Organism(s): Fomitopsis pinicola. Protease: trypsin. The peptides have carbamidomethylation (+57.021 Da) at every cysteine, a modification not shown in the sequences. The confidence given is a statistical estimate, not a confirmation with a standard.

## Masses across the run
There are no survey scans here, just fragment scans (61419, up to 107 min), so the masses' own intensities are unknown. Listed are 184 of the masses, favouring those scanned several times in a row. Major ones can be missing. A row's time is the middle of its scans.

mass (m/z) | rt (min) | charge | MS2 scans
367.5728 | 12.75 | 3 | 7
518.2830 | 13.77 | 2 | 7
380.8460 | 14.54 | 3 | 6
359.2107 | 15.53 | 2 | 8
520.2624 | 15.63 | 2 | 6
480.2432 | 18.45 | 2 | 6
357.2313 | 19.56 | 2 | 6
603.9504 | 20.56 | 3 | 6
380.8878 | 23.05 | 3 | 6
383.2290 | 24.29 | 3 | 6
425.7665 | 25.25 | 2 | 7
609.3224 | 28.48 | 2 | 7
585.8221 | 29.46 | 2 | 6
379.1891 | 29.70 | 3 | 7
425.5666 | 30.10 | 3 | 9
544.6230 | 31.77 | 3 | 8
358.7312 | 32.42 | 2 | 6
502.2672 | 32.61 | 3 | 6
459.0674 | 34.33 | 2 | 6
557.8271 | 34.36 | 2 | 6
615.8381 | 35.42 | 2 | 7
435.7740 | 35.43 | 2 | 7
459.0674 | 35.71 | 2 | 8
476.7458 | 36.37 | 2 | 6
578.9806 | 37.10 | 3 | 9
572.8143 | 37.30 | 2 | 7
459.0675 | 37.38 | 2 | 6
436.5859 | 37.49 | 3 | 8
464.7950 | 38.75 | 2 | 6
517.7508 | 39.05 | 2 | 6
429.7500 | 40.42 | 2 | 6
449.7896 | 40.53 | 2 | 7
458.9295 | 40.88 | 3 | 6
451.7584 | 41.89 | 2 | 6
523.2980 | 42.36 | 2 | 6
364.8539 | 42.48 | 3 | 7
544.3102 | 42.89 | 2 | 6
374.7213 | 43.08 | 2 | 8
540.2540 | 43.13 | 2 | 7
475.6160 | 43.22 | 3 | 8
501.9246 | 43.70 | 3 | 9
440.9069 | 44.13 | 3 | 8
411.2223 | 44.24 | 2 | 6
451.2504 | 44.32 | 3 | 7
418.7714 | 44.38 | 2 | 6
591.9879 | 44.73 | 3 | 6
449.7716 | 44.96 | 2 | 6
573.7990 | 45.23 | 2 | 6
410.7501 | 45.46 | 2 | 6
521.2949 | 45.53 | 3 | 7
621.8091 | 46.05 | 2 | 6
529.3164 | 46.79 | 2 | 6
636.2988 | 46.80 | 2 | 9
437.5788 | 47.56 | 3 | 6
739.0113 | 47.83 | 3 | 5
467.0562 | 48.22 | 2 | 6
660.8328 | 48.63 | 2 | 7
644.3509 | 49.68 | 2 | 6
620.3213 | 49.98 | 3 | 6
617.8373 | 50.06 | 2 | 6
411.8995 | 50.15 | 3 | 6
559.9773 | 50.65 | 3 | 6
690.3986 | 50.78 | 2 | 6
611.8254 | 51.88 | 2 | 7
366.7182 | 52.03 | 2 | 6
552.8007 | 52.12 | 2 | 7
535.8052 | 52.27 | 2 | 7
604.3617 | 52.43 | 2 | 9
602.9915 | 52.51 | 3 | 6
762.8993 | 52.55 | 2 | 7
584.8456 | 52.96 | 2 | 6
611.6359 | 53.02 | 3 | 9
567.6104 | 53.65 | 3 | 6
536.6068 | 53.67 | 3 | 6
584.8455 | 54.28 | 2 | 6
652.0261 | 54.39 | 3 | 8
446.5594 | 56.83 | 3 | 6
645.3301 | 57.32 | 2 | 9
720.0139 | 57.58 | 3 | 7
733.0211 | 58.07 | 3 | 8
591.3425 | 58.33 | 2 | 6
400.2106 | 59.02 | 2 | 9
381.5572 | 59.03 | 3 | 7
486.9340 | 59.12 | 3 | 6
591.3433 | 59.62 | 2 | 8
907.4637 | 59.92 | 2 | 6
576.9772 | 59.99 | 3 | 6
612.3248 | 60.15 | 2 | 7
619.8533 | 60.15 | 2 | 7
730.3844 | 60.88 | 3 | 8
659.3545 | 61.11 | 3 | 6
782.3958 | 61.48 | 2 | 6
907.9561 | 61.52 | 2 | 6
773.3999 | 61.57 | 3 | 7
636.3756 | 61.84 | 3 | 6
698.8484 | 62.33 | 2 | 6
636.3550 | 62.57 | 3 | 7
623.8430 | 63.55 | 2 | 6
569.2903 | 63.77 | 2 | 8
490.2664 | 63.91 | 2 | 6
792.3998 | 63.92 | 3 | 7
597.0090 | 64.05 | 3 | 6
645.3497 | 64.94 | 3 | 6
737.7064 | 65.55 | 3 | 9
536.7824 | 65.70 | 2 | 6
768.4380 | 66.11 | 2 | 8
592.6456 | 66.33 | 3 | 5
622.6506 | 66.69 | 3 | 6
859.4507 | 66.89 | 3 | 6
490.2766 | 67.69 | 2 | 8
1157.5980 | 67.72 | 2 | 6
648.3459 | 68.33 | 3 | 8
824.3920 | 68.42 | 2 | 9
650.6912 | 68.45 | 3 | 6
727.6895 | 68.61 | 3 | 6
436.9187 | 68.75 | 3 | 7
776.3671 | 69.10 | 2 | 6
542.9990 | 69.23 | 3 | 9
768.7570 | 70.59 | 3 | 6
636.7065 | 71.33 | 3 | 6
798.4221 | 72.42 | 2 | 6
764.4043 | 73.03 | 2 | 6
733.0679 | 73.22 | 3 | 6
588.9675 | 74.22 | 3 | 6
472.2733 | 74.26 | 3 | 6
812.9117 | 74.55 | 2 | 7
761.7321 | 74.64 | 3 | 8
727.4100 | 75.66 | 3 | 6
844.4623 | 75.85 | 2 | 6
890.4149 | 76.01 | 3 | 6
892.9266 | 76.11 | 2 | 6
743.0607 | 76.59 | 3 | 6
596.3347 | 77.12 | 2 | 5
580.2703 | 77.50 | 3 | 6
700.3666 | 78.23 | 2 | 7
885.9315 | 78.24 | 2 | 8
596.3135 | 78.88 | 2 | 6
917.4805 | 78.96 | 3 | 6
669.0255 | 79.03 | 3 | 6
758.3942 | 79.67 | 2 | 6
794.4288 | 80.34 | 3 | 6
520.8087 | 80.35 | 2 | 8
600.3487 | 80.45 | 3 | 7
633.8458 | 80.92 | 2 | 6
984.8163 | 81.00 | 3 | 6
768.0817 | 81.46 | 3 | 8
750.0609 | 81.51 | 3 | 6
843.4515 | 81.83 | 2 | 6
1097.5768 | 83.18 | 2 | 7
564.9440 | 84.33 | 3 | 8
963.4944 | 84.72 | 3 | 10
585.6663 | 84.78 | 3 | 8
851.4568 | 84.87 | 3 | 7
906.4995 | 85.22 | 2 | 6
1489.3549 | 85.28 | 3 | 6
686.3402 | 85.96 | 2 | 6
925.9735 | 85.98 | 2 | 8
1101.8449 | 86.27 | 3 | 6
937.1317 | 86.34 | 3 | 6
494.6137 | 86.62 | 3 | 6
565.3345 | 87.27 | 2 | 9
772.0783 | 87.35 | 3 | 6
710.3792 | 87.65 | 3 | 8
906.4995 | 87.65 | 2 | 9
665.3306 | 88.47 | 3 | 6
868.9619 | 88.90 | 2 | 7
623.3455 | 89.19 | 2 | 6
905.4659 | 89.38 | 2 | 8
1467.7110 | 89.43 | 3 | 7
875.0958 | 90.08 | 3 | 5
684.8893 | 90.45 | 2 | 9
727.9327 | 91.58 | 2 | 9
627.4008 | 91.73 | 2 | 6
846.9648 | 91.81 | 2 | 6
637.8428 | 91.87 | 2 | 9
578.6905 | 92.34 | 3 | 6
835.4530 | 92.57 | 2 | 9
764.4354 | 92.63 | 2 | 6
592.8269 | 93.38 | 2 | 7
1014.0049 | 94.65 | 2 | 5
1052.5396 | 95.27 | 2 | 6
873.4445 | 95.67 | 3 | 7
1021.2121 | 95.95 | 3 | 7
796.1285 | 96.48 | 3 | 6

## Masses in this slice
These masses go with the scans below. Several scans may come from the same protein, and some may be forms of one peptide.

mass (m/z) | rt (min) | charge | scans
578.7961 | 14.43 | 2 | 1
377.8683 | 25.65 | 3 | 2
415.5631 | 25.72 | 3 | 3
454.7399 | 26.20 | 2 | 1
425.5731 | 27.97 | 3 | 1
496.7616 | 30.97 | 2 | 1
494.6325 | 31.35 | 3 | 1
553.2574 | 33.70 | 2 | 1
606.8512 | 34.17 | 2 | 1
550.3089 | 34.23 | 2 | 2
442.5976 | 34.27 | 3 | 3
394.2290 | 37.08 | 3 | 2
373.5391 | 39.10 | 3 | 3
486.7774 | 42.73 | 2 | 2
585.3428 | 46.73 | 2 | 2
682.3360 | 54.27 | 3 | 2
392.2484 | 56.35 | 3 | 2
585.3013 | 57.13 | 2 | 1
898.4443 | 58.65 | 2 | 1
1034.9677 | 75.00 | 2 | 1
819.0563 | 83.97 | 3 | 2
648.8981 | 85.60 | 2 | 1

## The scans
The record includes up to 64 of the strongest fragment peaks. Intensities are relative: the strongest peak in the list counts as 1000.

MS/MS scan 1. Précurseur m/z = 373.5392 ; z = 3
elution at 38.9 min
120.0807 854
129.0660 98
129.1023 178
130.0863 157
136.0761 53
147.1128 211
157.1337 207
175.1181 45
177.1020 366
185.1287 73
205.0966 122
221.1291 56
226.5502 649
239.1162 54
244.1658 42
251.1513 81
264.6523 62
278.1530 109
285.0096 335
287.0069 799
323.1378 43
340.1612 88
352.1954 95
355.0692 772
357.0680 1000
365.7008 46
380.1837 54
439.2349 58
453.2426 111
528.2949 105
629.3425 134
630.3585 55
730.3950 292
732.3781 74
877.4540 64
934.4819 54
Labelled peaks: immonium F 120.0807; y1-H2O 129.1023; y1-NH3 130.0863; y1 147.1128; a2 157.1337; b2 185.1287; y4++ 264.6523; y2 278.1530; int TTH 340.1612; int THL 352.1954; y6++ 365.7008; y7++ 439.2349; int TTHL 453.2426; y4 528.2949; y5 629.3425; y6 730.3950; y7 877.4540; y8 934.4819
First choice: IAGFTTHLMK - almost certain
Source protein: 40S ribosomal protein S17 (DAEQUDRAFT_699665, A0A165L032, Daedalea quercina)

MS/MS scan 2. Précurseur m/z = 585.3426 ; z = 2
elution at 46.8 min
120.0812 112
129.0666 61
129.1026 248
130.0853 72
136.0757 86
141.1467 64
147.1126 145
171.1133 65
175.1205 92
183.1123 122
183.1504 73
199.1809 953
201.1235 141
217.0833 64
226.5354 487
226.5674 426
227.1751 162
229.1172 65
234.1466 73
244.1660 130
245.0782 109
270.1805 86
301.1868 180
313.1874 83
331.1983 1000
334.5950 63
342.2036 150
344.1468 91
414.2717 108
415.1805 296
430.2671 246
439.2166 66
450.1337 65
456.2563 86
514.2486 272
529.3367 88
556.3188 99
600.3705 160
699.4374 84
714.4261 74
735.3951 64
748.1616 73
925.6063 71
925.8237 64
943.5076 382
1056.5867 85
Labelled peaks: y1-H2O 129.1026; y1-NH3 130.0853; y1 147.1126; int VA 171.1133; a2 199.1809; int ID-CO 201.1235; int DE-CO 217.0833; b2 227.1751; int ID 229.1172; y2 234.1466; int DE 245.0782; int VAV 270.1805; y3-H2O 313.1874; y3 331.1983; b3 342.2036; int DEV 344.1468; int DEVA 415.1805; y4 430.2671; y5 529.3367; y6 600.3705; y7 699.4374; y9 943.5076; y10 1056.5867
First choice: IIDEVAVVPSK - almost certain
Source protein: 40S ribosomal protein S17 (DAEQUDRAFT_699665, A0A165L032, Daedalea quercina)

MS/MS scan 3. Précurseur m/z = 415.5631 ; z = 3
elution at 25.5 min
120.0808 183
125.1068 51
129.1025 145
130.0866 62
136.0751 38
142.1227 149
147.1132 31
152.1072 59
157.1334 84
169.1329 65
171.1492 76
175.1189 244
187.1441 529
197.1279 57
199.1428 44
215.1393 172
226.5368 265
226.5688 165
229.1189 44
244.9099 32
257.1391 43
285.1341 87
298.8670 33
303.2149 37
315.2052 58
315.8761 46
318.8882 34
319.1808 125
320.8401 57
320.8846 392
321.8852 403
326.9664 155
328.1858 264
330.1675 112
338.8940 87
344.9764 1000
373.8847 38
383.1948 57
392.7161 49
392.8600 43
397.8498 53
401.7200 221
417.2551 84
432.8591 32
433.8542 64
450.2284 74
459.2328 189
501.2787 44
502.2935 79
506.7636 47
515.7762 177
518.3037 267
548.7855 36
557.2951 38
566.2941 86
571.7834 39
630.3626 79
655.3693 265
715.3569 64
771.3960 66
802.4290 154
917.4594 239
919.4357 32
Labelled peaks: immonium F 120.0808; y1 175.1189; a2 187.1441; b2-H2O 197.1279; b2 215.1393; int LD 229.1189; int FH-CO 257.1391; int FH 285.1341; y2 303.2149; y5-H2O++ 319.1808; y5++ 328.1858; int TLD 330.1675; y6-H2O++ 392.7161; y6++ 401.7200; y3 417.2551; y7-H2O++ 450.2284; y7++ 459.2328; y4-NH3 501.2787; y8++ 515.7762; y4 518.3037; y9-H2O++ 557.2951; y9++ 566.2941; y5 655.3693; y6 802.4290; y7 917.4594
First choice: LTLDFHTNKR - almost certain
Source protein: 40S ribosomal protein S17 (DAEQUDRAFT_699665, A0A165L032, Daedalea quercina)

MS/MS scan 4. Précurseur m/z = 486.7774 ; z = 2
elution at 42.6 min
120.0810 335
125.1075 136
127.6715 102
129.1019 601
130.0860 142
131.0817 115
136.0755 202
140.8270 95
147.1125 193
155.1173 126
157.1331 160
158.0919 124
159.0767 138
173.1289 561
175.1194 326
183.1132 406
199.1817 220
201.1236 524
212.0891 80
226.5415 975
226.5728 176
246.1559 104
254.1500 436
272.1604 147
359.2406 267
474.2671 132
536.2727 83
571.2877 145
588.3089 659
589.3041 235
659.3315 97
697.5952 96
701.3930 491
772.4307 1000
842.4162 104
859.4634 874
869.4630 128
Labelled peaks: int SA-CO 131.0817; y1-NH3 158.0919; int SA 159.0767; a2 173.1289; y1 175.1194; b2-H2O 183.1132; b2 201.1236; y2 246.1559; b3-H2O 254.1500; b3 272.1604; y3 359.2406; y4 474.2671; y5-NH3 571.2877; y5 588.3089; y6 701.3930; y7 772.4307; y8 859.4634
First choice: LSALNDLAR - almost certain
Source protein: DUF2433 domain-containing protein (FOMPIDRAFT_1131613, S8F289, Fomitopsis schrenkii)

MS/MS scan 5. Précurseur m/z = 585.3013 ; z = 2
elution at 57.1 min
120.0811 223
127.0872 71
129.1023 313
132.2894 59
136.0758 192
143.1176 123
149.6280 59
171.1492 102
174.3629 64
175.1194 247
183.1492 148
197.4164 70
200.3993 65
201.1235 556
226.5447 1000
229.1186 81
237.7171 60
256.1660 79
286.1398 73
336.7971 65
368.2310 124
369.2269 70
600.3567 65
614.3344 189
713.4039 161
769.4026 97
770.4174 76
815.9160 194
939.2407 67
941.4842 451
Labelled peaks: immonium Y 136.0758; y1 175.1194; a2 201.1235; b2 229.1186; b3 286.1398; y4 614.3344; y5 713.4039; y8 941.4842
First choice: DLGGNVYIYR - almost certain
Source protein: NudC domain-containing protein 1 (FOMPIDRAFT_1155925, S8EJD4, Fomitopsis schrenkii)

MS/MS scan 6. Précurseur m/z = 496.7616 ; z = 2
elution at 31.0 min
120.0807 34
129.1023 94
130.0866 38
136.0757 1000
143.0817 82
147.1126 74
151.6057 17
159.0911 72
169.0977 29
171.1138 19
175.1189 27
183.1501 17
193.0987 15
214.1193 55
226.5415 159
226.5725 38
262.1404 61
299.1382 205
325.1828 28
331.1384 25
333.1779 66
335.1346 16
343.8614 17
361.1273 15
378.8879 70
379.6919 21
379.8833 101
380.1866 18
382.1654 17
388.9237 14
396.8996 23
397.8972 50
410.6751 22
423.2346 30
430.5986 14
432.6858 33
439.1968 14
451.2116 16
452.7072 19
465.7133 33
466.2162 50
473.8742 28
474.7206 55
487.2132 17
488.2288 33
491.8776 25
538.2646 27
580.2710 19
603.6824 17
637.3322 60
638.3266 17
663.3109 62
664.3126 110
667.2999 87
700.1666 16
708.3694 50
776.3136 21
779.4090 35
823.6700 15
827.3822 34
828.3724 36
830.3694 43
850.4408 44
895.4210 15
Labelled peaks: immonium F 120.0807; b2 143.0817; y1 175.1189; b3 214.1193; y3 423.2346; y4 538.2646; y5 637.3322; y6 708.3694; y7 779.4090; y8 850.4408
First choice: AAAAAVDFTR - highly likely
Source protein: ATP synthase subunit d, mitochondrial (FOMPIDRAFT_1022482, S8EIG5, Fomitopsis schrenkii)

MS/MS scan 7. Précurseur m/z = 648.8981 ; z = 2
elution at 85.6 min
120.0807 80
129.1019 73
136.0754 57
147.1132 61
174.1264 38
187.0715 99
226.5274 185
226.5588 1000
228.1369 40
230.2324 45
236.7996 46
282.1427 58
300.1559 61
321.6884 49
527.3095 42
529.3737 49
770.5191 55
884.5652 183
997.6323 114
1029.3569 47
Labelled peaks: y1-H2O 129.1019; y1 147.1132; b2 187.0715; b3-H2O 282.1427; b3 300.1559; y5 529.3737; y7 770.5191; y8 884.5652; y9 997.6323
First choice: EGIINQLGLVLK - almost certain
Source protein: DUF2433 domain-containing protein (FOMPIDRAFT_1131613, S8F289, Fomitopsis schrenkii)

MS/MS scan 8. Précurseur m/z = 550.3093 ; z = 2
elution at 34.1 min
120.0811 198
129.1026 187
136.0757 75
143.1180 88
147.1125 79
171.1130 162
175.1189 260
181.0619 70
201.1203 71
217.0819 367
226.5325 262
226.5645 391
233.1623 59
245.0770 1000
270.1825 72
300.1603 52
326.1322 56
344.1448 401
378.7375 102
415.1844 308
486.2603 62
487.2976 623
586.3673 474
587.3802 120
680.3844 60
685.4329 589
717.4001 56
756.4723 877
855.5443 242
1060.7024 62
Labelled peaks: int VA-CO 143.1180; int VA 171.1130; y1 175.1189; a2 217.0819; b2 245.0770; int VAV 270.1825; b3-H2O 326.1322; b3 344.1448; y7++ 378.7375; b4 415.1844; y4 487.2976; y5 586.3673; y6 685.4329; y7 756.4723; y8 855.5443
First choice: DEVAVVPSKR - almost certain
Source protein: 40S ribosomal protein S17 (DAEQUDRAFT_699665, A0A165L032, Daedalea quercina)

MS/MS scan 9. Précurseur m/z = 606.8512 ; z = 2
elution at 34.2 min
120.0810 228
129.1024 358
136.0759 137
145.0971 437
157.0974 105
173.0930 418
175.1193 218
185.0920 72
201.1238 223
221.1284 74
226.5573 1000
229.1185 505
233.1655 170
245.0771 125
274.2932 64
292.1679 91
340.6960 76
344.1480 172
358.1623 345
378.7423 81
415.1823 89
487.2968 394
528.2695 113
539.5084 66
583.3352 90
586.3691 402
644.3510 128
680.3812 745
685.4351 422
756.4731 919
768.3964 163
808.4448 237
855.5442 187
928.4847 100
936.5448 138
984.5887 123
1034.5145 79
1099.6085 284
Compared with scan 8, this peptide measures about 113.08 Da heavier. Shared peaks include scan 8's y1, y4, y5, y6, y7, y7++ and y8. Shifted by that mass: that scan's b2 to 358.1623 (b3 here), b4 to 528.2695 (b5 here).
Labelled peaks: int PS-CO 157.0974; y1 175.1193; int PS 185.0920; a2 201.1238; b2 229.1185; int DE 245.0771; int DEV 344.1480; b3 358.1623; y7++ 378.7423; int DEVA 415.1823; y4 487.2968; b5 528.2695; y5 586.3691; y6 685.4351; y7 756.4731; y8 855.5442; y9 984.5887; y10 1099.6085
First choice: IDEVAVVPSKR - almost certain
Source protein: 40S ribosomal protein S17 (DAEQUDRAFT_699665, A0A165L032, Daedalea quercina)

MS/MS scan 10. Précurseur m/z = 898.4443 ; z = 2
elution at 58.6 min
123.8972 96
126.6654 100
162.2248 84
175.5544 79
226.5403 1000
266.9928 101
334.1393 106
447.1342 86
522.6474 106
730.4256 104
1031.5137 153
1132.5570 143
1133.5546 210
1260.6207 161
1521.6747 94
Labelled peaks: b3-H2O 334.1393; y8 730.4256; y11 1031.5137; y12 1132.5570; y13 1260.6207
First choice: YTSALQTGEDASGLGLGR - about even
Source protein: NudC domain-containing protein 1 (FOMPIDRAFT_1155925, S8EJD4, Fomitopsis schrenkii), if the peptide is right

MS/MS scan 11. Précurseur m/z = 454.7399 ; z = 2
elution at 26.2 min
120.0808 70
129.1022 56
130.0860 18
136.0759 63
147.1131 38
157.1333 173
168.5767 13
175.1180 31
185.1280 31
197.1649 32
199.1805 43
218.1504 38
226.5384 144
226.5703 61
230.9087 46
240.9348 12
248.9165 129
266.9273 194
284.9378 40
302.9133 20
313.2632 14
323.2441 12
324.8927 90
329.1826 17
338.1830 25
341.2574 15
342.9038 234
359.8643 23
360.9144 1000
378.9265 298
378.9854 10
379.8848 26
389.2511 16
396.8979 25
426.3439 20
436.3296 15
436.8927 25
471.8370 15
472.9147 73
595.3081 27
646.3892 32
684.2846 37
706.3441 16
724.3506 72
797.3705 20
Labelled peaks: immonium F 120.0808; y1-H2O 129.1022; y1-NH3 130.0860; y1 147.1131; a2 157.1333; b2 185.1280; y2 218.1504; y3-H2O 329.1826; y5 595.3081; y6-H2O 706.3441; y6 724.3506
First choice: AIETFEAK - highly likely
Source protein: ATP synthase subunit d, mitochondrial (FOMPIDRAFT_1022482, S8EIG5, Fomitopsis schrenkii)

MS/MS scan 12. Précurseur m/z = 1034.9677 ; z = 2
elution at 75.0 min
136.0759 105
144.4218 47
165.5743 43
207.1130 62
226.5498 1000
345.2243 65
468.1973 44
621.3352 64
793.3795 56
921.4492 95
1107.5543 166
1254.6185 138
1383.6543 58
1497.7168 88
Labelled peaks: immonium Y 136.0759; a2 207.1130; y3 345.2243; y5 621.3352; y7 793.3795; y8 921.4492; y10 1107.5543; y11 1254.6185; y12 1383.6543; y13 1497.7168
First choice: YASSYNEFSVQGDFEGLR - highly likely
Source protein: DUF2433 domain-containing protein (FOMPIDRAFT_1131613, S8F289, Fomitopsis schrenkii)

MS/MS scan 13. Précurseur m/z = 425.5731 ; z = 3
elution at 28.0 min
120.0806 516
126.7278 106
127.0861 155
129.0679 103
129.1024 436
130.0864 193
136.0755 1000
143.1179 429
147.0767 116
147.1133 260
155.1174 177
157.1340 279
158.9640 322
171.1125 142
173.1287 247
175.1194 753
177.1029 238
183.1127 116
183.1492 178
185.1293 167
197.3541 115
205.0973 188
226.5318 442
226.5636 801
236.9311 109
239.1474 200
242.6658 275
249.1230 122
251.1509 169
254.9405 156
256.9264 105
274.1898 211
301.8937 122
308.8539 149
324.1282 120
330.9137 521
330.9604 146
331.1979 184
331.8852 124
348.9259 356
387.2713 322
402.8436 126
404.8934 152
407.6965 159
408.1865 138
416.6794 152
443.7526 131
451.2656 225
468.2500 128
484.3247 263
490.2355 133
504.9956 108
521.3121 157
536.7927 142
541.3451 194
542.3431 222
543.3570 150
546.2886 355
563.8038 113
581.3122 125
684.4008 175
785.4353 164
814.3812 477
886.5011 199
Compared with scan 1, the neutral mass is about 156.10 Da heavier. Recurring here: scan 1's b2. Shifted by that mass, divided by the ion's charge: scan 1's y4 to 684.4008 (y5 here), y6 to 886.5011 (y7 here), y6++ to 443.7526 (y7++ here).
Labelled peaks: immonium F 120.0806; a2 157.1340; y1 175.1194; b2 185.1293; y7++ 443.7526; y9-H2O++ 536.7927; y10++ 581.3122; y5 684.4008; y7 886.5011
First choice: IAGFTTHLMKR - almost certain
Source protein: 40S ribosomal protein S17 (DAEQUDRAFT_699665, A0A165L032, Daedalea quercina)

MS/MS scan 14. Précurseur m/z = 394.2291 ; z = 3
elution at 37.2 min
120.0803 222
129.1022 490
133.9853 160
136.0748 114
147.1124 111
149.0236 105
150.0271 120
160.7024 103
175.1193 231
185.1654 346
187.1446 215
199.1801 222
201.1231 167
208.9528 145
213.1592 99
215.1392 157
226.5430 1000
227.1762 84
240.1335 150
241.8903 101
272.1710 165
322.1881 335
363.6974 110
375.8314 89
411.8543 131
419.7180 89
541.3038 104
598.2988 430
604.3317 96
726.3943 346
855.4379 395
Labelled peaks: immonium Y 136.0748; y1 175.1193; a2 185.1654; b2 213.1592; y2 272.1710; y5++ 363.6974; y8++ 541.3038; y4 598.2988; y5 726.3943; y6 855.4379
First choice: VLIEKYYPR - almost certain
Source protein: 40S ribosomal protein S17 (DAEQUDRAFT_699665, A0A165L032, Daedalea quercina)

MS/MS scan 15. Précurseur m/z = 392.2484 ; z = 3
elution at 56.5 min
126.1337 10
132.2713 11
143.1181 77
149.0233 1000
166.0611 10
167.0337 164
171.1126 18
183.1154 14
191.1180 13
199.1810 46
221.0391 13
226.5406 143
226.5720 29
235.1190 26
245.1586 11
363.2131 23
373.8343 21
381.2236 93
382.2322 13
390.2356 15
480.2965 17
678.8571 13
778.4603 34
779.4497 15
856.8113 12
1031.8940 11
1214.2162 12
Labelled peaks: y3++ 191.1180; a2 199.1810; y3-H2O 363.2131; y3 381.2236; y4 480.2965; y8 778.4603
First choice: LLGLGGALVPHK - highly likely
Source protein: DUF2433 domain-containing protein (FOMPIDRAFT_1131613, S8F289, Fomitopsis schrenkii)

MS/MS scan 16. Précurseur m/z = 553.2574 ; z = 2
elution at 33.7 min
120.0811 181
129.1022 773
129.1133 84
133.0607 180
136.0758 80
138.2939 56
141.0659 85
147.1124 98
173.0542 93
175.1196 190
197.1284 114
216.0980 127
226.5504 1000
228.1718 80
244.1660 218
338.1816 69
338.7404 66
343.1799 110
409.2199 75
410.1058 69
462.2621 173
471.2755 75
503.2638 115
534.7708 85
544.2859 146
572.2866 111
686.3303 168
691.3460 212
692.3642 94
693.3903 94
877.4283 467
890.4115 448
Labelled peaks: immonium F 120.0811; immonium R 129.1133; immonium Y 136.0758; y1 175.1196; b2 216.0980; y2 338.1816; y3 409.2199; y4 572.2866; y5 686.3303; y7 890.4115
First choice: SQGFNYAYR - almost certain
Source protein: DUF2433 domain-containing protein (FOMPIDRAFT_1131613, S8F289, Fomitopsis schrenkii)

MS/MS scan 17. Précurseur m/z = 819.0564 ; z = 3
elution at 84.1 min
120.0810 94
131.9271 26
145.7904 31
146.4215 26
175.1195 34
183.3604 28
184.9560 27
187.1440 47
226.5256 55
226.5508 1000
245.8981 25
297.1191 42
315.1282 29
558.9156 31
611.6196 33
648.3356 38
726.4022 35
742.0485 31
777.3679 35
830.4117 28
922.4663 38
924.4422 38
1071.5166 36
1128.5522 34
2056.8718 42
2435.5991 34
Labelled peaks: immonium F 120.0810; y1 175.1195; b3-H2O 297.1191; b3 315.1282; y6 648.3356; y7 777.3679; y8 924.4422; y9 1071.5166; y10 1128.5522
First choice: EANASAIIHTGDFGFFEASSLDR - highly likely
Source protein: DUF2433 domain-containing protein (FOMPIDRAFT_1131613, S8F289, Fomitopsis schrenkii)

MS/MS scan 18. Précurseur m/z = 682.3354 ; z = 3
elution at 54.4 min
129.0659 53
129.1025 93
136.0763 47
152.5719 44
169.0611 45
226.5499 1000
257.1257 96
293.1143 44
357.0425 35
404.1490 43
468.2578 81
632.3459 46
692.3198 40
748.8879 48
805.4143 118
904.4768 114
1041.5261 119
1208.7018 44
Labelled peaks: b2 129.0659; immonium Y 136.0763; b3 257.1257; y6 692.3198; y13++ 748.8879; y7 805.4143; y8 904.4768; y9 1041.5261
First choice: AGQYEVENLHVIDEATTR - highly likely
Source protein: DUF2433 domain-containing protein (FOMPIDRAFT_1131613, S8F289, Fomitopsis schrenkii)

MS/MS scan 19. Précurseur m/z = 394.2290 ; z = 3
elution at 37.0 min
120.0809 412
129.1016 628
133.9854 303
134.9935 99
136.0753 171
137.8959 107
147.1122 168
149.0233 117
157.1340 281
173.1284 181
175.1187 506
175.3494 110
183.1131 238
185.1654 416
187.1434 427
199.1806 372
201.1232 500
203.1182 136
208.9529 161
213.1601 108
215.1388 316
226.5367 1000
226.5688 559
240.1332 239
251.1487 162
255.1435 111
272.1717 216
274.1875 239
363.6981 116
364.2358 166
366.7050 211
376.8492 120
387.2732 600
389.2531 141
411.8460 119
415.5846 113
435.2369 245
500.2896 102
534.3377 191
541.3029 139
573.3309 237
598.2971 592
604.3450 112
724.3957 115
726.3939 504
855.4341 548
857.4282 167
The same precursor as scan 14 and at about the same time. The peaks in common include scan 14's b2, y1, y2, y4, y5, y5++, y6 and y8++.
Labelled peaks: immonium Y 136.0753; y1 175.1187; a2 185.1654; b2 213.1601; y2-NH3 255.1435; y2 272.1717; y5++ 363.6981; y3 435.2369; y8++ 541.3029; y4 598.2971; y5 726.3939; y6 855.4341
First choice: VLIEKYYPR - almost certain
Source protein: 40S ribosomal protein S17 (DAEQUDRAFT_699665, A0A165L032, Daedalea quercina)

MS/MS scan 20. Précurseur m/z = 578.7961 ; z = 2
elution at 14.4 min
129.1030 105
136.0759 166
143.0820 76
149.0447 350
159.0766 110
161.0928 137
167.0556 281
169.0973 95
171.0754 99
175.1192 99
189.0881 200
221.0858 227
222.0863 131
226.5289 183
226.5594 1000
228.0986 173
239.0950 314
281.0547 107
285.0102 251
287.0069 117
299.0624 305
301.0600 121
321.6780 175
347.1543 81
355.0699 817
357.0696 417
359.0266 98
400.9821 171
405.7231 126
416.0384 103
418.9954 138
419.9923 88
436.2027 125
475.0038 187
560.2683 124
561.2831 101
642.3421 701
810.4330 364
Labelled peaks: y1-H2O 129.1030; a2 161.0928; b2-H2O 171.0754; b2 189.0881; b3-H2O 228.0986; y6++ 321.6780; b4 347.1543; y8++ 405.7231; y6 642.3421; y8 810.4330
First choice: STGTPAPPATEK - highly likely
Source protein: DUF2433 domain-containing protein (FOMPIDRAFT_1131613, S8F289, Fomitopsis schrenkii)

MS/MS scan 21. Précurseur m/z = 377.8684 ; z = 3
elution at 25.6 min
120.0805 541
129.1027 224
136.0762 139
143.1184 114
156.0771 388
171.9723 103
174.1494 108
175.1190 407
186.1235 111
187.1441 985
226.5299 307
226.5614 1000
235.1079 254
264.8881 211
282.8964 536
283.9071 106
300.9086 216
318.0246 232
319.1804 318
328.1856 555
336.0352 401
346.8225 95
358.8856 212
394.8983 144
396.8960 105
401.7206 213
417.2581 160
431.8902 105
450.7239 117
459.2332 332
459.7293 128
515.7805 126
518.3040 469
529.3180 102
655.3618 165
Compared with scan 3, the neutral mass is about 113.08 Da lighter. Recurring here: scan 3's y1, y3, y4, y5, y5++, y6++, y7++ and y8++.
Labelled peaks: immonium F 120.0805; y1 175.1190; a2 187.1441; y5-H2O++ 319.1804; y5++ 328.1856; y6++ 401.7206; y3 417.2581; y7-NH3++ 450.7239; y7++ 459.2332; y8++ 515.7805; y4 518.3040; y5 655.3618
First choice: TLDFHTNKR - almost certain
Source protein: 40S ribosomal protein S17 (DAEQUDRAFT_699665, A0A165L032, Daedalea quercina)

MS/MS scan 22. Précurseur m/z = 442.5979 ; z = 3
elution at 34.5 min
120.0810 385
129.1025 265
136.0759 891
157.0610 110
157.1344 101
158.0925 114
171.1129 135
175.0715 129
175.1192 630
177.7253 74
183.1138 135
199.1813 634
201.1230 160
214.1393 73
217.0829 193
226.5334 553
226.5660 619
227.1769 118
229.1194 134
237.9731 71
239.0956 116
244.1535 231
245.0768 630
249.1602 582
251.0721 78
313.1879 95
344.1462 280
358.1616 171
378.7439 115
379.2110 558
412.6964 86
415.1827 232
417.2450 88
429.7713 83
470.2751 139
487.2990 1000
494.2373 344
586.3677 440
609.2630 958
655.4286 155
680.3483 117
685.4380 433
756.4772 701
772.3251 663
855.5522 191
Relative to scan 9, the neutral mass is about 113.08 Da heavier. Shared peaks include scan 9's y1, y4, y5, y6, y7, y7++ and y8.
Labelled peaks: y1-NH3 158.0925; y1 175.1192; a2 199.1813; b2 227.1769; y4++ 244.1535; int PSK 313.1879; int DEV 344.1462; int IDE 358.1616; y7++ 378.7439; int DEVA 415.1827; y4-NH3 470.2751; y4 487.2990; y5 586.3677; y6 685.4380; y7 756.4772; y8 855.5522
First choice: IIDEVAVVPSKR - almost certain
Source protein: 40S ribosomal protein S17 (DAEQUDRAFT_699665, A0A165L032, Daedalea quercina)

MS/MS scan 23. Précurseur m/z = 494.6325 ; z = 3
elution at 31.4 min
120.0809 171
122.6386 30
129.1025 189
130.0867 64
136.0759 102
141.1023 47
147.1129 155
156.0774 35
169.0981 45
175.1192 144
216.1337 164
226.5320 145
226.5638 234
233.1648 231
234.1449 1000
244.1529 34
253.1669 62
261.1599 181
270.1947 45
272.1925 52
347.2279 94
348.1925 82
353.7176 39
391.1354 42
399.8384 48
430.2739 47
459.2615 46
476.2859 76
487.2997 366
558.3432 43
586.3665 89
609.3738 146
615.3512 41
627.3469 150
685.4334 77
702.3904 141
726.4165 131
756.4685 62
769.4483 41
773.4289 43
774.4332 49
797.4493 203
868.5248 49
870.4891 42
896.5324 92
Against scan 22, the neutral mass is about 156.10 Da heavier. The peaks in common include that scan's y1, y4, y4++, y5, y6 and y7.
Labelled peaks: y1 175.1192; y4++ 244.1529; b2-NH3 253.1669; b2 270.1947; y4 487.2997; y5 586.3665; b5 627.3469; y6 685.4334; b6 726.4165; y7 756.4685; b7 797.4493; a8 868.5248; b8 896.5324
First choice: RIIDEVAVVPSKR - almost certain
Source protein: 40S ribosomal protein S17 (DAEQUDRAFT_699665, A0A165L032, Daedalea quercina)

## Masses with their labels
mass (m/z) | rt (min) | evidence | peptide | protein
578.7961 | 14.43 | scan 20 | STGTPAPPATEK | DUF2433 domain-containing protein (S8F289)
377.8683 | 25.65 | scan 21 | TLDFHTNKR | 40S ribosomal protein S17 (A0A165L032)
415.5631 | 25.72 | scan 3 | LTLDFHTNKR | 40S ribosomal protein S17 (A0A165L032)
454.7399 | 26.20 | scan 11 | AIETFEAK | ATP synthase subunit d, mitochondrial (S8EIG5)
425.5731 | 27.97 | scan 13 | IAGFTTHLMKR | 40S ribosomal protein S17 (A0A165L032)
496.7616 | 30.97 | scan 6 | AAAAAVDFTR | ATP synthase subunit d, mitochondrial (S8EIG5)
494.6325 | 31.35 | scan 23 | RIIDEVAVVPSKR | 40S ribosomal protein S17 (A0A165L032)
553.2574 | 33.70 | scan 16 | SQGFNYAYR | DUF2433 domain-containing protein (S8F289)
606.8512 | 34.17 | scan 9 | IDEVAVVPSKR | 40S ribosomal protein S17 (A0A165L032)
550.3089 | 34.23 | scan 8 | DEVAVVPSKR | 40S ribosomal protein S17 (A0A165L032)
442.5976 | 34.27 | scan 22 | IIDEVAVVPSKR | 40S ribosomal protein S17 (A0A165L032)
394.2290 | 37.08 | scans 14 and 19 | VLIEKYYPR | 40S ribosomal protein S17 (A0A165L032)
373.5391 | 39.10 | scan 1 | IAGFTTHLMK | 40S ribosomal protein S17 (A0A165L032)
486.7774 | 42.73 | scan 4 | LSALNDLAR | DUF2433 domain-containing protein (S8F289)
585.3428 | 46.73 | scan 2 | IIDEVAVVPSK | 40S ribosomal protein S17 (A0A165L032)
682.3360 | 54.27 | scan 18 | AGQYEVENLHVIDEATTR | DUF2433 domain-containing protein (S8F289)
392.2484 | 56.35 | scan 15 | LLGLGGALVPHK | DUF2433 domain-containing protein (S8F289)
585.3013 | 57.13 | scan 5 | DLGGNVYIYR | NudC domain-containing protein 1 (S8EJD4)
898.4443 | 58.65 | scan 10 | YTSALQTGEDASGLGLGR (uncertain) | NudC domain-containing protein 1 (S8EJD4), if the peptide is right
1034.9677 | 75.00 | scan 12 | YASSYNEFSVQGDFEGLR | DUF2433 domain-containing protein (S8F289)
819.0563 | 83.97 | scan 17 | EANASAIIHTGDFGFFEASSLDR | DUF2433 domain-containing protein (S8F289)
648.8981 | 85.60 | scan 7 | EGIINQLGLVLK | DUF2433 domain-containing protein (S8F289)

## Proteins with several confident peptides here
- Scans 1, 2, 3, 8, 9, 13, 14, 19, 21, 22 and 23: 10 peptides of 40S ribosomal protein S17 (DAEQUDRAFT_699665, A0A165L032, Daedalea quercina). These scans cover residues 15-45 and 50-60 of its 144 residues.
- Scans 4, 7, 12, 15, 16, 17, 18 and 20: 8 peptides of DUF2433 domain-containing protein (FOMPIDRAFT_1131613, S8F289, Fomitopsis schrenkii). These scans cover residues 50-81, 159-176, 187-198, 251-262, 275-292, 386-394 and 430-441 of its 713 residues.
- Scans 6 and 11: 2 peptides of ATP synthase subunit d, mitochondrial (FOMPIDRAFT_1022482, S8EIG5, Fomitopsis schrenkii). These scans cover residues 5-14 and 91-98 of its 173 residues.